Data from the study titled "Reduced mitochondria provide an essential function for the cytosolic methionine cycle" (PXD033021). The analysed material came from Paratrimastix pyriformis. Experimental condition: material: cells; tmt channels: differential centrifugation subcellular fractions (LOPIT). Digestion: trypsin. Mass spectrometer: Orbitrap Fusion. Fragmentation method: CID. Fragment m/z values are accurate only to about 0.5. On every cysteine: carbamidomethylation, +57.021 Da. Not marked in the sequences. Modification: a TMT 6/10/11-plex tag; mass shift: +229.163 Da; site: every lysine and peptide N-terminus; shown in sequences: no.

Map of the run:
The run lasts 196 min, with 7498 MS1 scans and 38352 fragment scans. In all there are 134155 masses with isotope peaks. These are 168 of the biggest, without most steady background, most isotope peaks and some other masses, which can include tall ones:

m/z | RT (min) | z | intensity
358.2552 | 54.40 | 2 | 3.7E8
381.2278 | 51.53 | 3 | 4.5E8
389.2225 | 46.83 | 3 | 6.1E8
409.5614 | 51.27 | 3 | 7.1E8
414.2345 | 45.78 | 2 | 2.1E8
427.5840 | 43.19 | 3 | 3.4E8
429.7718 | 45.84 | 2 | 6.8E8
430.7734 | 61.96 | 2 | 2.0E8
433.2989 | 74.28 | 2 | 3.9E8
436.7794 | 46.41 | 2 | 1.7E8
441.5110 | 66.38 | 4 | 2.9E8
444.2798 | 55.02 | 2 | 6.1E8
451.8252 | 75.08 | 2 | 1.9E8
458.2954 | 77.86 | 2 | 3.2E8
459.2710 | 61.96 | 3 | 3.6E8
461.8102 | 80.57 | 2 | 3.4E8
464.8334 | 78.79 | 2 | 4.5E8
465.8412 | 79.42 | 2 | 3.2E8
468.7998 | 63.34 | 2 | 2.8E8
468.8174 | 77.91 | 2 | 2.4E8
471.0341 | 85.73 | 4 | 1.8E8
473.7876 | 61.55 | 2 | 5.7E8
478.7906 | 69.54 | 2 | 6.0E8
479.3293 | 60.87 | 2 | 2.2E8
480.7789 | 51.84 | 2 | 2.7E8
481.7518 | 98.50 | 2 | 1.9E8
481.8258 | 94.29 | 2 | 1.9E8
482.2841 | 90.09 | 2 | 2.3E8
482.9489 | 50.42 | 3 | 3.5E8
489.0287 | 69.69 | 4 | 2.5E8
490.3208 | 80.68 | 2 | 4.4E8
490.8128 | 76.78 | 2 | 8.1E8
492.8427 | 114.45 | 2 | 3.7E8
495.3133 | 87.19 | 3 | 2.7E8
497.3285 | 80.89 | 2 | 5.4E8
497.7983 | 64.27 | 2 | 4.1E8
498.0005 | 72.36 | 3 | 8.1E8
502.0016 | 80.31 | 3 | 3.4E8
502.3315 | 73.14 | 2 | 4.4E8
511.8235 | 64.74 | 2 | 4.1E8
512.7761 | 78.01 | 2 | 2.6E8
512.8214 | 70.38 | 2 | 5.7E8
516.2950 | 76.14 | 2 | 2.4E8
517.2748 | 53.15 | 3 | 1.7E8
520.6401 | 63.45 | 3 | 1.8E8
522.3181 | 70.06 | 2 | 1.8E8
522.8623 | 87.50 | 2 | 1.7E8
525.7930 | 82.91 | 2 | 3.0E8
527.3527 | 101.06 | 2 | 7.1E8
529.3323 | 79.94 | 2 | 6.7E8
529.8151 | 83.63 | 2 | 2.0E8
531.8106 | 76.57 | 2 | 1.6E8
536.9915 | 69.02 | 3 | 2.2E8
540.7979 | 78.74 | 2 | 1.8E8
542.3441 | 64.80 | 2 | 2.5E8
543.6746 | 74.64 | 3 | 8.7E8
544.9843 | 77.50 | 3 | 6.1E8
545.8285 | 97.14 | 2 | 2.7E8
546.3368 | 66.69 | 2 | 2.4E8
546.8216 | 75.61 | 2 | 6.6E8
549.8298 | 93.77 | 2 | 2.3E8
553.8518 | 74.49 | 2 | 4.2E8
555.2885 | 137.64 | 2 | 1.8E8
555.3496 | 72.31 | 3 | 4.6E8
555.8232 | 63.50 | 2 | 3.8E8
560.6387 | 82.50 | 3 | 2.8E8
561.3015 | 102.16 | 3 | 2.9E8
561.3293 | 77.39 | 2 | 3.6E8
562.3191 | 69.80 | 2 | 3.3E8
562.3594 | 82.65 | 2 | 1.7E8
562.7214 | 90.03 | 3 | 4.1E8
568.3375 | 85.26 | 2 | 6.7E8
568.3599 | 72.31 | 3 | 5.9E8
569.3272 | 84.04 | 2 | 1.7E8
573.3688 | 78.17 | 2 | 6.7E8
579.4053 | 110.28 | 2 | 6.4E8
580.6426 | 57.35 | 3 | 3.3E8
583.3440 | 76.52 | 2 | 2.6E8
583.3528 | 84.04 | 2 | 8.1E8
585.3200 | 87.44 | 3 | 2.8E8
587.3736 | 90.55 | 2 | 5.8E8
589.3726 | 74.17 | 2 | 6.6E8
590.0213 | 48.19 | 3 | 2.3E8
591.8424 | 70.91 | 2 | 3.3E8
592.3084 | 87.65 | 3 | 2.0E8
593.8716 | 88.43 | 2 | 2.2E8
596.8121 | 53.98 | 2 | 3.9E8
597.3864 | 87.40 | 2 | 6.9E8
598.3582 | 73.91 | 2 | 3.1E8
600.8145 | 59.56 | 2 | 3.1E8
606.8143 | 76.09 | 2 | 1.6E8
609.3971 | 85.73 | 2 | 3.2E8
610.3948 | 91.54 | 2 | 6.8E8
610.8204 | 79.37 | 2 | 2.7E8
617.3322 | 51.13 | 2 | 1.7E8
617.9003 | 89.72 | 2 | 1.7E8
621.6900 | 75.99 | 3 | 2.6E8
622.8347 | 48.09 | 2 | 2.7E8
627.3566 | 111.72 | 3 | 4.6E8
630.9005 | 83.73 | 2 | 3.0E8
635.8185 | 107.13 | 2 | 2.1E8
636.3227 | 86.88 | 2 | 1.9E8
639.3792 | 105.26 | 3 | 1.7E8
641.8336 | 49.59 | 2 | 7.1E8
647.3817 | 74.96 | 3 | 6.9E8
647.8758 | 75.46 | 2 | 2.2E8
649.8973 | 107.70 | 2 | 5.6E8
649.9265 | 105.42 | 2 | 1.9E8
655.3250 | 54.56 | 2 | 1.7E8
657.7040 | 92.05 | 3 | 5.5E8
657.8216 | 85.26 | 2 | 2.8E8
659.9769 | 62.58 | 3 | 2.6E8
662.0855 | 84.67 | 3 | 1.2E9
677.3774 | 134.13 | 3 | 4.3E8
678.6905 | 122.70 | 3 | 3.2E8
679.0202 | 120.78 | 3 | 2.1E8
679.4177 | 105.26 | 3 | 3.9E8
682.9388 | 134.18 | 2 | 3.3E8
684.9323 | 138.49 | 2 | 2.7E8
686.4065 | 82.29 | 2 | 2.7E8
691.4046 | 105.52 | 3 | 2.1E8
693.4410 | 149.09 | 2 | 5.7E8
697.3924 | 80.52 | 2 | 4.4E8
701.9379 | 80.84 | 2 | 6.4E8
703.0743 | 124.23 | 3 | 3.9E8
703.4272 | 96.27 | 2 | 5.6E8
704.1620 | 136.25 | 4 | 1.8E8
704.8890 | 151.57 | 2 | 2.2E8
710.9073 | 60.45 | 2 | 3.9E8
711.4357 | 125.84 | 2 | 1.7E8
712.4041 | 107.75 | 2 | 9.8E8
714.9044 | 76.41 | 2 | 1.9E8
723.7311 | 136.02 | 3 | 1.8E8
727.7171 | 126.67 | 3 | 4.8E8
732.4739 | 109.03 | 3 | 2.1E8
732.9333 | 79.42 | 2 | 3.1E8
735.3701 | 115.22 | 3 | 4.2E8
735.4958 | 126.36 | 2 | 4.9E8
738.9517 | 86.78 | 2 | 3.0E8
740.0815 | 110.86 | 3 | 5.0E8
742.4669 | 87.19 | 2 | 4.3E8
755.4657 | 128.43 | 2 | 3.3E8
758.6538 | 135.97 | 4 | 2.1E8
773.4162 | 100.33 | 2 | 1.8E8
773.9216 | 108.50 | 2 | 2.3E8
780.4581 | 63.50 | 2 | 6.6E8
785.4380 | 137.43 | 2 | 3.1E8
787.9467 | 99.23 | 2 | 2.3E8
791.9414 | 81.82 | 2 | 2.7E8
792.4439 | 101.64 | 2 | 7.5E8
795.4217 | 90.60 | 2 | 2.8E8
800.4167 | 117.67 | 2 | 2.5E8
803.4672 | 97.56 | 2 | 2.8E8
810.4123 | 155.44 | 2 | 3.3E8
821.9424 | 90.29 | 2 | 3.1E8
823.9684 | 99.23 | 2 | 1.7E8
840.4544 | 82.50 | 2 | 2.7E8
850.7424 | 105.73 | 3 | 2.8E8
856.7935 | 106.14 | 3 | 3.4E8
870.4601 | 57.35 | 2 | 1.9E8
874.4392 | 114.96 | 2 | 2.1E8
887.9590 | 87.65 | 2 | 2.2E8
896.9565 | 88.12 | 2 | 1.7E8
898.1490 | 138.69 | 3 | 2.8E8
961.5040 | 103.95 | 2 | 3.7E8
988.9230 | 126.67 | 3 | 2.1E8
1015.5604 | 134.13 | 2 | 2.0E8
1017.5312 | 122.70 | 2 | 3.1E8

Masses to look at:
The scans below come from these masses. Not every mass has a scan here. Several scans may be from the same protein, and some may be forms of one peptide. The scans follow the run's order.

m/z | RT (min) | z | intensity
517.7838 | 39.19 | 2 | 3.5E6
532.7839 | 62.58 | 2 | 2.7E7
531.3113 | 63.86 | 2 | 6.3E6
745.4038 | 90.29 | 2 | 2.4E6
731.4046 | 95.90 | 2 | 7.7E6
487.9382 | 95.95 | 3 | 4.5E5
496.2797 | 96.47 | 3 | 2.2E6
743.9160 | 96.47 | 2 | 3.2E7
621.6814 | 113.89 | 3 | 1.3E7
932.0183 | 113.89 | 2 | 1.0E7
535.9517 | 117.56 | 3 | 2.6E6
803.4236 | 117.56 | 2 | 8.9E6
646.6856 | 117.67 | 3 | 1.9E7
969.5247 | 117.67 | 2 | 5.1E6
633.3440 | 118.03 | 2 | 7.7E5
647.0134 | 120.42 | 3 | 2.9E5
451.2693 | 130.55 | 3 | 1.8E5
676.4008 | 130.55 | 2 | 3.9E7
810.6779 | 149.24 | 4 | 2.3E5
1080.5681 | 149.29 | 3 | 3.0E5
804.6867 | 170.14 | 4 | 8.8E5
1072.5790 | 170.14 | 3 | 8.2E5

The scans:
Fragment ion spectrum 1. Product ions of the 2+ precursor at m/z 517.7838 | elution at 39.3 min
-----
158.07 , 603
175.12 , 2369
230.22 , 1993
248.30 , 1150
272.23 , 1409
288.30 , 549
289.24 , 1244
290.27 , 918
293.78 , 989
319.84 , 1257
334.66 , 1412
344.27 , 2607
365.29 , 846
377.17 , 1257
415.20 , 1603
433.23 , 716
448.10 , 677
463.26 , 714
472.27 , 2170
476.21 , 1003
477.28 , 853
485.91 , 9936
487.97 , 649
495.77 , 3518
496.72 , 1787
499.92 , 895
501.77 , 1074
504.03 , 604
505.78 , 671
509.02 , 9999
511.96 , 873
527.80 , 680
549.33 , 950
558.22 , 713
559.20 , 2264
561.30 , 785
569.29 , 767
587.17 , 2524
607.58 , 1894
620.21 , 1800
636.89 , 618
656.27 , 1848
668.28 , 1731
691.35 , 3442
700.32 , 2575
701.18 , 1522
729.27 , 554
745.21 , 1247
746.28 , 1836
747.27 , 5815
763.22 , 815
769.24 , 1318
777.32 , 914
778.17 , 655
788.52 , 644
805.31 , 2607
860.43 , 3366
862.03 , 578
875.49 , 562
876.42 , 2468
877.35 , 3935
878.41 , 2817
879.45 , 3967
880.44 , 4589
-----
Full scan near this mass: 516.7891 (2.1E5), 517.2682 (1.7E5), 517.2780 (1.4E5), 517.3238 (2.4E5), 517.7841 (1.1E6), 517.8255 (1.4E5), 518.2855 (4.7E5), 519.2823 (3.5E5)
Peak annotations: y1 +R = 175.12; y2 +I = 288.30; y3 +C = 448.10; y4 +T = 549.33; y5 +A = 620.21; y6 +A = 691.35; b1 +N = 344.27; b2 +A = 415.20; b4 +AT = 587.17; b5 +C = 747.27; b6 +I = 860.43; y1-NH3 = 158.07; b4-H2O = 569.29; b5-H2O = 729.27; parent-H2O++ = 509.02
Leading candidate: NAATCIR [99%]

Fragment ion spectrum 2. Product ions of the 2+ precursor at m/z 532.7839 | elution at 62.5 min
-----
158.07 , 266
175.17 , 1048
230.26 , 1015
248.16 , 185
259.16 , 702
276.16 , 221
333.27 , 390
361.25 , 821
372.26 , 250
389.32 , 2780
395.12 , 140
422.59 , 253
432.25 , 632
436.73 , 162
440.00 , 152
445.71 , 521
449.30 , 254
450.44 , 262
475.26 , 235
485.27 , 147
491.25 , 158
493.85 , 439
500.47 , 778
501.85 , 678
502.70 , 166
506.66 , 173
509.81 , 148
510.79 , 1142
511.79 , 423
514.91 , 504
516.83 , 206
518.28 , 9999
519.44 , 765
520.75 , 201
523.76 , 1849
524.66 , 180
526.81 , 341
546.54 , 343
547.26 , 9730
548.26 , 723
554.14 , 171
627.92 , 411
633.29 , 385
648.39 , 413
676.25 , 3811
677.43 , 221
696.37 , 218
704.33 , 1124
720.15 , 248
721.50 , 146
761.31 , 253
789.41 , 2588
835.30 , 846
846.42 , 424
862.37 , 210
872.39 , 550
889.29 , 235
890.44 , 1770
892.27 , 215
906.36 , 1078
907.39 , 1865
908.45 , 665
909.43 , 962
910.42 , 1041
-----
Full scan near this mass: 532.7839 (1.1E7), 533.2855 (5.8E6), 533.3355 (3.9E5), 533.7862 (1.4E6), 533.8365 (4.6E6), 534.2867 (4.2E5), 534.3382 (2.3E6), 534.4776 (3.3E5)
Peak annotations: y1 +R = 175.17; y2 +T = 276.16; y3 +L = 389.32; y4 +E = 518.28; y5 +D = 633.29; y6 +A = 704.33; b1 +M = 361.25; b2 +A = 432.25; b3 +D = 547.26; b4 +E = 676.25; b5 +L = 789.41; b6 +T = 890.44; y1-NH3 = 158.07; y2-NH3 = 259.16; y3-NH3 = 372.26; b6-H2O = 872.39; a1 = 333.27; parent-H2O++ = 523.76; y4 M+1 = 519.44; b3 M+1 = 548.26; b4 M+1 = 677.43
Leading candidate: MADELTR [99%]

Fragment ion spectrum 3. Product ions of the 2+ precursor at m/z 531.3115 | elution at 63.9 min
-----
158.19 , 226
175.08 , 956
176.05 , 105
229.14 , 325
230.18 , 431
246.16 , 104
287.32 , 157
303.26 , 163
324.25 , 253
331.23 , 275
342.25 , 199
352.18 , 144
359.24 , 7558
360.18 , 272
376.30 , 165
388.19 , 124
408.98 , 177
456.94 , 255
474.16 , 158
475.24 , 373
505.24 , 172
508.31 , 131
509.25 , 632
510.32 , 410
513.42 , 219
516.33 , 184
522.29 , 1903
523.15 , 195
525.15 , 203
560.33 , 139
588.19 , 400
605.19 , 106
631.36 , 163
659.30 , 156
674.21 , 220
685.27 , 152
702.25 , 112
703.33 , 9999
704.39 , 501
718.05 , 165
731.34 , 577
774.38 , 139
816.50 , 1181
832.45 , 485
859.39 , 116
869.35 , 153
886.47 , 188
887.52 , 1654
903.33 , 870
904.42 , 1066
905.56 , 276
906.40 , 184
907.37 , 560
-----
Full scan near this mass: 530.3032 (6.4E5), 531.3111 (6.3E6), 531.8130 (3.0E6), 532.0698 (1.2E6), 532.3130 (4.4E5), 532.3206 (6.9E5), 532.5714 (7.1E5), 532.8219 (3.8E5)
Peak annotations: y1 +R = 175.08; y3 +LA = 359.24; y6 +SID = 674.21; y7 +G = 731.34; b1 +T = 331.23; b3 +GS = 475.24; b4 +I = 588.19; b5 +D = 703.33; b6 +L = 816.50; b7 +A = 887.52; y1-NH3 = 158.19; y2-NH3 = 229.14; parent-H2O++ = 522.29; b5 M+1 = 704.39
Leading candidate: TGSIDLAR [99%]

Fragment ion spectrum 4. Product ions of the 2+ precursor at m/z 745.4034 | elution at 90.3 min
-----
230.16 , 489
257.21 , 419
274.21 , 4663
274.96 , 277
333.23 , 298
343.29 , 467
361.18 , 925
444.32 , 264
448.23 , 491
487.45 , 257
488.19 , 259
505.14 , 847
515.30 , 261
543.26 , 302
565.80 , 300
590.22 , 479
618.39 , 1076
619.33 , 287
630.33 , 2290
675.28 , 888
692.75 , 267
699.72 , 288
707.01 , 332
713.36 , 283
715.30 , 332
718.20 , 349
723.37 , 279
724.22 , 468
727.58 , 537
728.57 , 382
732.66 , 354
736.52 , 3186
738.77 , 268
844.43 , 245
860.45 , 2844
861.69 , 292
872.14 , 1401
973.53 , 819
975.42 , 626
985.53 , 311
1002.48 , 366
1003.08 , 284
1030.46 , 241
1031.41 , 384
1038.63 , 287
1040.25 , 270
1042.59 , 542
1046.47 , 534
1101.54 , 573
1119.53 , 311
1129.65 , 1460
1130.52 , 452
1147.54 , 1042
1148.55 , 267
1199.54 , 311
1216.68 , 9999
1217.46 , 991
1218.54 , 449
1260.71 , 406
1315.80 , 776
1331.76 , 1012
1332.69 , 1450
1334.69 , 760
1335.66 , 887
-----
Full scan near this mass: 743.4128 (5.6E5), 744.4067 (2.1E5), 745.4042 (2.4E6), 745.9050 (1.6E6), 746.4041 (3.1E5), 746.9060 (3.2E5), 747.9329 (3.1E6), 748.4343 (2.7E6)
Peak annotations: y2 +VR = 274.21; y5 +LQD = 630.33; y9 = 985.53; y10 +G = 1042.59; y11 +S = 1129.65; b1 +M = 361.18; b2 +S = 448.23; b3 +G = 505.14; b4 +L = 618.39; b5 +G = 675.28; b7 +AN = 860.45; b8 +L = 973.53; b9 +Q = 1101.54; b10 +D = 1216.68; b11 +V = 1315.80; y2-NH3 = 257.21; b10-NH3 = 1199.54; a1 = 333.23; parent-H2O++ = 736.52; b4 M+1 = 619.33; y11 M+1 = 1130.52
Leading candidate: MSGLGANLQDVR [99%]

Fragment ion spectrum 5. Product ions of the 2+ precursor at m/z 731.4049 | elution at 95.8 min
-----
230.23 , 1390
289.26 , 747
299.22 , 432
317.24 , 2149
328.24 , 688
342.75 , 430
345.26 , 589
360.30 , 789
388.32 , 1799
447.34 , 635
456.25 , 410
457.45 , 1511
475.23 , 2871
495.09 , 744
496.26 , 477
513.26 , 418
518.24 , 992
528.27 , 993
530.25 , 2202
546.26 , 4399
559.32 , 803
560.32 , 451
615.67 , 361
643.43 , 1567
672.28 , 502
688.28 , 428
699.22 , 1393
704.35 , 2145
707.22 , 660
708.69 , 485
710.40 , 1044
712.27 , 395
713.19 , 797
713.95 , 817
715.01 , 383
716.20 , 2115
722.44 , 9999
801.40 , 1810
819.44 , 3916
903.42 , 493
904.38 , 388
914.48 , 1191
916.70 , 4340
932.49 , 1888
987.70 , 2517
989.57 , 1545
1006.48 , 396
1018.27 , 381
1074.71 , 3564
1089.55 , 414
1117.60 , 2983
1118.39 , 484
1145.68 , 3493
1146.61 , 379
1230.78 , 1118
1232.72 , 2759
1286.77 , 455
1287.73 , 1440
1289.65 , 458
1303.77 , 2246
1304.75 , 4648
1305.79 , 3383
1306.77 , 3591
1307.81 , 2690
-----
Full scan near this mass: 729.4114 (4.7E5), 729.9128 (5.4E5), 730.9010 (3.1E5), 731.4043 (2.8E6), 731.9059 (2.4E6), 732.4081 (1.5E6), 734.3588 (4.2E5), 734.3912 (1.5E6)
Peak annotations: y3 +IGR = 345.26; y5 +GQ = 530.25; y6 +L = 643.43; y8 +WS = 916.70; y9 +A = 987.70; y10 +S = 1074.71; y11 +A = 1145.68; b1 +S = 317.24; b2 +A = 388.32; b3 +S = 475.23; b4 +A = 546.26; b6 +WS = 819.44; b7 +L = 932.49; b8 +G = 989.57; b9 +Q = 1117.60; b10 +I = 1230.78; b11 +G = 1287.73; y3-NH3 = 328.24; y4-NH3 = 456.25; y5-NH3 = 513.26; b4-H2O = 528.27; b6-H2O = 801.40; b7-H2O = 914.48; a1 = 289.26; a2 = 360.30; a3 = 447.34; a5 = 704.35; a9 = 1089.55; parent-H2O++ = 722.44; y11 M+1 = 1146.61
Leading candidate: SASAWSLGQIGR [99%]

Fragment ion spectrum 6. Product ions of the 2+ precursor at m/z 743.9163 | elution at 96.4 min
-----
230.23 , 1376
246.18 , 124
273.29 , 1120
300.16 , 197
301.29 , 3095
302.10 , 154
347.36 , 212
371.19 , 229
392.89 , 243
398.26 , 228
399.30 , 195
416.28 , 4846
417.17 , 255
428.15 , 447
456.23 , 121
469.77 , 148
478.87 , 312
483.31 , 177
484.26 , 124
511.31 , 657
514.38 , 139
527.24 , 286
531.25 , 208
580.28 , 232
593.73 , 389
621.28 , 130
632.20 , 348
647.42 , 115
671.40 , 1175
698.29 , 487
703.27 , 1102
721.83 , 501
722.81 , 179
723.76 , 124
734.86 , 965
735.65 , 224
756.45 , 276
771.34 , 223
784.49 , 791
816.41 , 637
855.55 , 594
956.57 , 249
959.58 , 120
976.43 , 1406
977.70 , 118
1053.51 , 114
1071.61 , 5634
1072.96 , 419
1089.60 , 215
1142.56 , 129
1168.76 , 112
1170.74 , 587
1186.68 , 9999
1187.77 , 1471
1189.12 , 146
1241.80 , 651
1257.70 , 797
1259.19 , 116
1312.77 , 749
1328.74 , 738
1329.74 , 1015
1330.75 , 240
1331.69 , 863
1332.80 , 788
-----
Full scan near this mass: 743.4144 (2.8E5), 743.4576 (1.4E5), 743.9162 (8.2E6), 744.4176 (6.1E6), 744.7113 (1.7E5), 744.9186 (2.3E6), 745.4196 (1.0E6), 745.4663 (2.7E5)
Peak annotations: y2 +AR = 246.18; y4 +VA = 416.28; y5 +D = 531.25; y7 +AT = 703.27; y8 +I = 816.41; y9 +C = 976.43; y10 +I = 1089.60; y11 +P = 1186.68; b1 +A = 301.29; b3 +PI = 511.31; b4 +C = 671.40; b5 +I = 784.49; b6 +A = 855.55; b7 +T = 956.57; b8 +D = 1071.61; b9 +V = 1170.74; b10 +A = 1241.80; b11 +A = 1312.77; a1 = 273.29; a5 = 756.45; parent-H2O++ = 734.86; y4 M+1 = 417.17; y11 M+1 = 1187.77
Leading candidate: APICIATDVAAR [99%]

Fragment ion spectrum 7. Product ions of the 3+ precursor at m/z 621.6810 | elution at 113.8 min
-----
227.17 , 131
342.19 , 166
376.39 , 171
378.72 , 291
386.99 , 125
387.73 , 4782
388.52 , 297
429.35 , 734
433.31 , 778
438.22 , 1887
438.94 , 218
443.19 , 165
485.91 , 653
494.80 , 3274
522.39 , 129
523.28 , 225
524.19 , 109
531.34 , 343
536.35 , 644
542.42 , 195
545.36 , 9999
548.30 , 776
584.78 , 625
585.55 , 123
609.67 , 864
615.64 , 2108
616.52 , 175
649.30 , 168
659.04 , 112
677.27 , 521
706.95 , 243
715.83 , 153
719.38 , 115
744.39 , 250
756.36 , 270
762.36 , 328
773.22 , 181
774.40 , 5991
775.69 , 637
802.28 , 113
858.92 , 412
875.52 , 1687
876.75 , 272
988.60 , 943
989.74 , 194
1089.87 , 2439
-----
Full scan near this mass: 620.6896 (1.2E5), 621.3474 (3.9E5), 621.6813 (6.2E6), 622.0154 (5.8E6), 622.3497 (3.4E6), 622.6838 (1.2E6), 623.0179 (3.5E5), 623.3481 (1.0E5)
Peak annotations: y2 +GK = 433.31; y3 +D = 548.30; y4 +E = 677.27; y5 +P = 774.40; y5++ = 387.73; b5 = 762.36; b8++ +LLT = 545.36; y3-NH3 = 531.34; y5-H2O = 756.36; b8-H2O++ = 536.35; b9-H2O++ = 584.78; b11-H2O++ = 706.95; y6++ or b6++ = 438.22; y7++ or b7++ = 494.80; y6 or b6 = 875.52; y7 or b7 = 988.60; parent-H2O+++ = 615.64
Leading candidate: GTSWTLLTPEDGK [99%]

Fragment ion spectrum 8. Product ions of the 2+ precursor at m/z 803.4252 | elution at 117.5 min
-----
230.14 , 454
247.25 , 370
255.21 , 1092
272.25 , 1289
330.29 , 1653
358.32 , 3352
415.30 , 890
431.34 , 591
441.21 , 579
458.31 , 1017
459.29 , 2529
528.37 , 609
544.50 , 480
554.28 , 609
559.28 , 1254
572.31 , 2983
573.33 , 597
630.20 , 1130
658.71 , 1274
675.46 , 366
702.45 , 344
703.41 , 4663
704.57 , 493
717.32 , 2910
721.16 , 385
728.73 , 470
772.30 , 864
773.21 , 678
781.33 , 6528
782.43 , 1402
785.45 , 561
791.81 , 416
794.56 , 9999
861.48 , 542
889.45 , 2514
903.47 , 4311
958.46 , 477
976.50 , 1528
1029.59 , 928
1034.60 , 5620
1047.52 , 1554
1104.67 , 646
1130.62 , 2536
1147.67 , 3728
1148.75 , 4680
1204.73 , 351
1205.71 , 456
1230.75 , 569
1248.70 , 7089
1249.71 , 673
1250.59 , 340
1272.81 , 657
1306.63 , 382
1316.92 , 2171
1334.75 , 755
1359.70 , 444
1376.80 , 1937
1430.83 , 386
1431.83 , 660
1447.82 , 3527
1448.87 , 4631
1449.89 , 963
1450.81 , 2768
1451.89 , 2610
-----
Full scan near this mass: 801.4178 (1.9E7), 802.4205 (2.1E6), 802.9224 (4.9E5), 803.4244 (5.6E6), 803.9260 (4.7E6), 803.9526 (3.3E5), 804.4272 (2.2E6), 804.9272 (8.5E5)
Peak annotations: y2 +PR = 272.25; y3 +W = 458.31; y4 +T = 559.28; y5 +A = 630.20; y6 +S = 717.32; y7 +W = 903.47; y8 +M = 1034.60; y9 +L = 1147.67; y10 +T = 1248.70; b1 +Q = 358.32; b2 +T = 459.29; b3 +L = 572.31; b4 +M = 703.41; b5 +W = 889.45; b6 +S = 976.50; b7 +A = 1047.52; b8 +T = 1148.75; b9 +W = 1334.75; b10 +P = 1431.83; y2-NH3 = 255.21; y10-H2O = 1230.75; b3-H2O = 554.28; b6-H2O = 958.46; b7-H2O = 1029.59; a1 = 330.29; a2 = 431.34; a3 = 544.50; a4 = 675.46; a5 = 861.48; a9 = 1306.63; b8-H2O or y9-NH3 = 1130.62; parent-H2O++ = 794.56; b3 M+1 = 573.33; b4 M+1 = 704.57; y10 M+1 = 1249.71
Leading candidate: QTLMWSATWPR [99%]

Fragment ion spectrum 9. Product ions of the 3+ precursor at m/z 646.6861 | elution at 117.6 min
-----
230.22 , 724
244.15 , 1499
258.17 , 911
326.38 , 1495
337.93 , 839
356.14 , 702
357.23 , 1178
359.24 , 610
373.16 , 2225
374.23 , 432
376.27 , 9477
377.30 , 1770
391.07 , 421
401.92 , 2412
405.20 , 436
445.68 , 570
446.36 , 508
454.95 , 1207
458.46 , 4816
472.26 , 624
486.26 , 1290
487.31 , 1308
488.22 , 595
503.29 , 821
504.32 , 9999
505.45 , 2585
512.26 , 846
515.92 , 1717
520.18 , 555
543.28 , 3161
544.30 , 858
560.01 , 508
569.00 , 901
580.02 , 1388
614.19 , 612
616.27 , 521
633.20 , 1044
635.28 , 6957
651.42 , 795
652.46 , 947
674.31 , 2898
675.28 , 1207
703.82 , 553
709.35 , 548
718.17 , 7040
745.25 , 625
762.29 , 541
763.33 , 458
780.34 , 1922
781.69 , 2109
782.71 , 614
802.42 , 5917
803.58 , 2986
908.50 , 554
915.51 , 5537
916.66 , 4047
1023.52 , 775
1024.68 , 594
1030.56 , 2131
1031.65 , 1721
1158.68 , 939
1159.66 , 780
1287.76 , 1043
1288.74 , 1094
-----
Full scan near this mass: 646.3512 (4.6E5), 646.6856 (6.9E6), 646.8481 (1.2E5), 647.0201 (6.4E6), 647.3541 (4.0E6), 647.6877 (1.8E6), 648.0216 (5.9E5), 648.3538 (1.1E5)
Peak annotations: y1 +K = 376.27; y2 +Q = 504.32; y3 +F = 651.42; y3++ = 326.38; y4 +E = 780.34; y5 +Q = 908.50; y5++ = 454.95; y6 +D = 1023.52; y6++ = 512.26; y7++ +I = 569.00; y8++ +Q = 633.20; b2 +EL = 472.26; b3 +A = 543.28; b4 +M = 674.31; b5 +Q = 802.42; b5++ = 401.92; b6 +I = 915.51; b6++ = 458.46; b7 +D = 1030.56; b7++ = 515.92; b8 +Q = 1158.68; b8++ = 580.02; b9 +E = 1287.76; b10++ +F = 718.17; y2-H2O = 486.26; y2-NH3 = 487.31; y6-H2O++ = 503.29; b9-H2O++ = 635.28; b11++ or y11-H2O++ = 781.69; y1 M+1 = 377.30; y2 M+1 = 505.45; b3 M+1 = 544.30; b4 M+1 = 675.28; b5 M+1 = 803.58; b6 M+1 = 916.66; y6 M+1 = 1024.68; b7 M+1 = 1031.65; b8 M+1 = 1159.66
Leading candidate: ELAMQIDQEFQK [99%]

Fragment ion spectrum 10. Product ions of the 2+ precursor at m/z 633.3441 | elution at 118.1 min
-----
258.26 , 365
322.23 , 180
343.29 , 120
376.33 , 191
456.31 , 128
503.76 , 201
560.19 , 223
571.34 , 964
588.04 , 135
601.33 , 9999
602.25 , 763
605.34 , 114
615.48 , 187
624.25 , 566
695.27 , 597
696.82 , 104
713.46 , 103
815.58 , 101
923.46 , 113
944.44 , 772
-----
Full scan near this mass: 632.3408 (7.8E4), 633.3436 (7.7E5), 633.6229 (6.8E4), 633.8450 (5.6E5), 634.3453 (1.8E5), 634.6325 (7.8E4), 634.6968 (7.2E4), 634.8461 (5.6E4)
Peak annotations: y2 +M(ox)R = 322.23; y5 +MLE = 695.27; b1 +L = 343.29; b2 +I = 456.31; b3 +D = 571.34; b5 +ML = 815.58; b6 +E = 944.44; parent-H2O++ = 624.25
Leading candidate: LIDMLEM(ox)R [99%]

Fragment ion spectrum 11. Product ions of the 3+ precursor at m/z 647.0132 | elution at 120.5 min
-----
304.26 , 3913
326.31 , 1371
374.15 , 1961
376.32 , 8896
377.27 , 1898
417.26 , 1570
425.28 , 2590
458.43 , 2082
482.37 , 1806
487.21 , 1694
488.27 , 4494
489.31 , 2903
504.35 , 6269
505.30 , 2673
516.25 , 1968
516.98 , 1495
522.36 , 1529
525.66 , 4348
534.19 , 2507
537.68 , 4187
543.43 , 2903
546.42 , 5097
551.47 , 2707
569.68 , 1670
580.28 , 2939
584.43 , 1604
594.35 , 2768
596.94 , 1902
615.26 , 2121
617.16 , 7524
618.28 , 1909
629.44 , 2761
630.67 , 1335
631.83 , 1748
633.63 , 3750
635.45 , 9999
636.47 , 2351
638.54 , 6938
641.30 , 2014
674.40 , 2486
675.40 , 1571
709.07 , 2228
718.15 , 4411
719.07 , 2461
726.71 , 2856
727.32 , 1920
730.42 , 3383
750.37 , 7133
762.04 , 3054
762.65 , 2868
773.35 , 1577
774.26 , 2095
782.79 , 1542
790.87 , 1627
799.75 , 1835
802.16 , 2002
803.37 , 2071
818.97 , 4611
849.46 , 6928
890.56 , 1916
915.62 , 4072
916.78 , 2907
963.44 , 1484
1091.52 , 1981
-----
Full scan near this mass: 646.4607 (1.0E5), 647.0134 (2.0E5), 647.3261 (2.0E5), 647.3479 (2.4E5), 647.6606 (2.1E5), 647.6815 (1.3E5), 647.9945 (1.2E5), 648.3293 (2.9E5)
Against scan 9, the neutral mass is about 0.98 Da heavier. The peaks in common include that scan's b3, b4, b7++, b8++, y1, y2, y3++ and y8++.
Peak annotations: y1 +K = 376.32; y2 +Q = 504.35; y3++ +F = 326.31; y8++ = 633.63; y11++ +LAM = 790.87; b3 +ELA = 543.43; b4 +M = 674.40; b5 +Q(deam) = 803.37; b7++ +ID = 516.25; b8++ +Q = 580.28; y5-H2O = 890.56; parent-H2O+++ = 641.30; y1 M+1 = 377.27; y2 M+1 = 505.30
Leading candidate: ELAMQ(deam)IDQEFQK [65%] or ELAMQIDQ(deam)EFQK [30%]
The peaks do not settle the modification site.

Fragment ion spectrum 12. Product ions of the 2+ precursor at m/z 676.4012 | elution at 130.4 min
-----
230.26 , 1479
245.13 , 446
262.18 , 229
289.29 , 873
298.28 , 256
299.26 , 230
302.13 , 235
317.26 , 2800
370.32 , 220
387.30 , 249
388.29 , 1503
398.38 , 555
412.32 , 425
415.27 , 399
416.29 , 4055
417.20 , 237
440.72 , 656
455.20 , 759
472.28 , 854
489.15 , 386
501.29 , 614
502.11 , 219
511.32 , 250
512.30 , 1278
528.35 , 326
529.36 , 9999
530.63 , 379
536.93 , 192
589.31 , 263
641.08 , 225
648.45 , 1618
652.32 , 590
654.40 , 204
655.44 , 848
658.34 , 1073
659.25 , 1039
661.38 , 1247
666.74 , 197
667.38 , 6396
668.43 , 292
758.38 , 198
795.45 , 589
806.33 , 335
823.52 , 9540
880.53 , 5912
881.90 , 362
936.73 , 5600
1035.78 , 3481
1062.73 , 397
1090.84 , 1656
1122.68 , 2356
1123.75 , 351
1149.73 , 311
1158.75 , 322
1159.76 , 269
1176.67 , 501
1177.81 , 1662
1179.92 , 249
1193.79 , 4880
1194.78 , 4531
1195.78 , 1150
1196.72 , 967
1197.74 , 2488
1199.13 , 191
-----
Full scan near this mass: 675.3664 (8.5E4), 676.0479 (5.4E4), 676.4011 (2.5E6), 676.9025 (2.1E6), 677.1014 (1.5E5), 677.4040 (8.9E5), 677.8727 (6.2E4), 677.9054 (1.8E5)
Peak annotations: y2 +SR = 262.18; y4 +PL = 472.28; y7 +FFG = 823.52; y7++ = 412.32; y8 +L = 936.73; y9 +V = 1035.78; b1 +S = 317.26; b2 +V = 416.29; b6 = 880.53; b8 +PL = 1090.84; b9 +S = 1177.81; y2-NH3 = 245.13; y5-NH3 = 512.30; b2-H2O = 398.38; a1 = 289.29; a2 = 388.29; a4 = 648.45; a8 = 1062.73; a9 = 1149.73; y5 or b3 = 529.36; y6-H2O or b4-H2O = 658.34; parent-H2O++ = 667.38; b2 M+1 = 417.20
Leading candidate: SVLFFGPLSR [99%]

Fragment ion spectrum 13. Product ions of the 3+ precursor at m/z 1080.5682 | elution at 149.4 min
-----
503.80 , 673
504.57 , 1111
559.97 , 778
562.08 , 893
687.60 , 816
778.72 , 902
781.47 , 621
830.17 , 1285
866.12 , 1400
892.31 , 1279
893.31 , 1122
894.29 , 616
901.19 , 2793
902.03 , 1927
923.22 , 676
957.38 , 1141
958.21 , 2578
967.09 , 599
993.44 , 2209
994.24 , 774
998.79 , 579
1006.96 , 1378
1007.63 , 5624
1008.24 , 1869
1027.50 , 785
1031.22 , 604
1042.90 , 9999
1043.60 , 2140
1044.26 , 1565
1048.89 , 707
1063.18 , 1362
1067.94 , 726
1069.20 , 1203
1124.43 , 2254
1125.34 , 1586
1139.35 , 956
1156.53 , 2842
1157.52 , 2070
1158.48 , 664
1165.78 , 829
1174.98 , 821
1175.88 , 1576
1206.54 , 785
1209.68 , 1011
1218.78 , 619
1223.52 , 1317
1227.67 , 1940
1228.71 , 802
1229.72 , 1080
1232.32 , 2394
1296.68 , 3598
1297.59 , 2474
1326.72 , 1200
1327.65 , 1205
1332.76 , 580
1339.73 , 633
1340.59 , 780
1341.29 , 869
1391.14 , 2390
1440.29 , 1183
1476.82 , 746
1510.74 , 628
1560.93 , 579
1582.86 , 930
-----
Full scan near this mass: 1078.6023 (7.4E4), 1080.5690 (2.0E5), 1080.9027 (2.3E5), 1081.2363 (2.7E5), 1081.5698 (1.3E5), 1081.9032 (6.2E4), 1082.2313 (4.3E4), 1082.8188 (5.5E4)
Peak annotations: y5 = 562.08; y8 +NES = 892.31; y9 +T = 993.44; y10 +Y = 1156.53; y11 +A = 1227.67; y12 +V = 1326.72; y14 +AL = 1510.74; b7++ = 503.80; b9 +LV = 1218.78; b15++ = 830.17; b17++ +AA = 901.19; b20++ +LVA = 1042.90; b21++ +Y = 1124.43; b22++ +T = 1174.98; b24++ +NE = 1296.68; b25++ +S = 1339.73; b22-H2O++ = 1165.78; y10 M+1 = 1157.52; y11 M+1 = 1228.71; y12 M+1 = 1327.65
Leading candidate: HTPELAQLVVGAGGVAALVAYTNESTGNDR [99%]

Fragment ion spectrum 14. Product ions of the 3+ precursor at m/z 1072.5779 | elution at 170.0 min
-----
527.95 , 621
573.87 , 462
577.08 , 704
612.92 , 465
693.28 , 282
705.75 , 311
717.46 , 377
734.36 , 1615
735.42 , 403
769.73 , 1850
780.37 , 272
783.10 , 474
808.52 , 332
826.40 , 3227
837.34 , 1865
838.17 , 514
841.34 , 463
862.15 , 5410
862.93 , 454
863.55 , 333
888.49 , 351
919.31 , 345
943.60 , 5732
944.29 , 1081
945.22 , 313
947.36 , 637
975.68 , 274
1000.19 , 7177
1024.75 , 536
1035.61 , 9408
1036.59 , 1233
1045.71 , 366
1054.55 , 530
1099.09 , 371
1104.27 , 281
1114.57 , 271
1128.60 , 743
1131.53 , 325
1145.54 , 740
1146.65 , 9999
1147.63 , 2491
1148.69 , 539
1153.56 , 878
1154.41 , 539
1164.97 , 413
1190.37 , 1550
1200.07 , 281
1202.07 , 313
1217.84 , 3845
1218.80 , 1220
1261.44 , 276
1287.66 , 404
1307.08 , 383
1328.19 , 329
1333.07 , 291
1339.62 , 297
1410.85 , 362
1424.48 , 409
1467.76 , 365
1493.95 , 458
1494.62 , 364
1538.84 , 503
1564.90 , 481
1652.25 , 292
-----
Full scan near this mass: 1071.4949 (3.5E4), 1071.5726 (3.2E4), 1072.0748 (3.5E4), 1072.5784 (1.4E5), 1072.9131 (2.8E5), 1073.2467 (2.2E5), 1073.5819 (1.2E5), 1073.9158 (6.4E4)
Peak annotations: y4 = 693.28; y5 +S = 780.37; y6 +G = 837.34; y9 +PLV = 1146.65; y9++ = 573.87; y10 +A = 1217.84; y12 +YL = 1493.95; y13 +A = 1564.90; b8 = 1054.55; b9 +V = 1153.56; b11 +AD = 1339.62; b12 +A = 1410.85; b13 +G = 1467.76; b13++ = 734.36; b14 +A = 1538.84; b14++ = 769.73; b15++ +I = 826.40; b16++ +A = 862.15; b17++ +Y = 943.60; b18++ +L = 1000.19; b19++ +A = 1035.61; b22++ +PLV = 1190.37; y9-H2O = 1128.60; y6 M+1 = 838.17; y9 M+1 = 1147.63; b9 M+1 = 1154.41
Leading candidate: QSPELAQAVADAGAIAYLAPLVGSDDSK [90%]

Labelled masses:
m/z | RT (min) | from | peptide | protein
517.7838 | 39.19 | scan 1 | NAATCIR | Sperm-associated antigen 6 (A0ABQ8USW8)
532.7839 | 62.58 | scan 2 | MADELTR | RNA helicase (A0ABQ8UQV3)
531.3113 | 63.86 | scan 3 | TGSIDLAR | BOS complex subunit NCLN (A0ABQ8UQJ0)
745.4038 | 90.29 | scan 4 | MSGLGANLQDVR | RNA helicase (A0ABQ8UQV3)
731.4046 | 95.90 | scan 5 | SASAWSLGQIGR | Sperm-associated antigen 6 (A0ABQ8USW8)
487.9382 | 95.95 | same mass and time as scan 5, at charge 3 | SASAWSLGQIGR | Sperm-associated antigen 6 (A0ABQ8USW8)
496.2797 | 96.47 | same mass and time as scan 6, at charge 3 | APICIATDVAAR | RNA helicase (A0ABQ8UQV3)
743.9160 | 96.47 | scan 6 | APICIATDVAAR | RNA helicase (A0ABQ8UQV3)
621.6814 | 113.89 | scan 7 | GTSWTLLTPEDGK | RNA helicase (A0ABQ8UQV3)
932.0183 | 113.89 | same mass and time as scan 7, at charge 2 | GTSWTLLTPEDGK | RNA helicase (A0ABQ8UQV3)
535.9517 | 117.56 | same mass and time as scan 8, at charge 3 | QTLMWSATWPR | RNA helicase (A0ABQ8UQV3)
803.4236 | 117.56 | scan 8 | QTLMWSATWPR | RNA helicase (A0ABQ8UQV3)
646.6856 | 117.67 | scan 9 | ELAMQIDQEFQK | RNA helicase (A0ABQ8UQV3)
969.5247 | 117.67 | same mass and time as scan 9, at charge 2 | ELAMQIDQEFQK | RNA helicase (A0ABQ8UQV3)
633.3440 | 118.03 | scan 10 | LIDMLEM(ox)R | RNA helicase (A0ABQ8UQV3)
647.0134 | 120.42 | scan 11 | ELAMQ(deam)IDQEFQK (site uncertain) | RNA helicase (A0ABQ8UQV3)
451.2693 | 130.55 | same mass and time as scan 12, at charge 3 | SVLFFGPLSR | BOS complex subunit NCLN (A0ABQ8UQJ0)
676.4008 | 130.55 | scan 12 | SVLFFGPLSR | BOS complex subunit NCLN (A0ABQ8UQJ0)
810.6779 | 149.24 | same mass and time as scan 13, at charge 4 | HTPELAQLVVGAGGVAALVAYTNESTGNDR | Sperm-associated antigen 6 (A0ABQ8USW8)
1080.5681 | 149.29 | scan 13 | HTPELAQLVVGAGGVAALVAYTNESTGNDR | Sperm-associated antigen 6 (A0ABQ8USW8)
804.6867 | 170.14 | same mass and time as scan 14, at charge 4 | QSPELAQAVADAGAIAYLAPLVGSDDSK | Sperm-associated antigen 6 (A0ABQ8USW8)
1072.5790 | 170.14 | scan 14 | QSPELAQAVADAGAIAYLAPLVGSDDSK | Sperm-associated antigen 6 (A0ABQ8USW8)

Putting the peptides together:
- Scans 1, 5, 13 and 14: 4 peptides of Sperm-associated antigen 6 (PAPYR_1428, A0ABQ8USW8). These scans cover residues 196-223, 269-275, 280-309 and 353-364 of its 506 residues.
- Scans 2, 4, 6, 7, 8, 9, 10 and 11: 7 peptides of RNA helicase (PAPYR_3459, A0ABQ8UQV3). These scans cover residues 104-115, 249-260, 299-306, 345-355, 423-429, 462-473 and 509-521 of its 647 residues.
- Scans 3 and 12: 2 peptides of BOS complex subunit NCLN (PAPYR_1996, A0ABQ8UQJ0). These scans cover residues 468-485 of its 528 residues.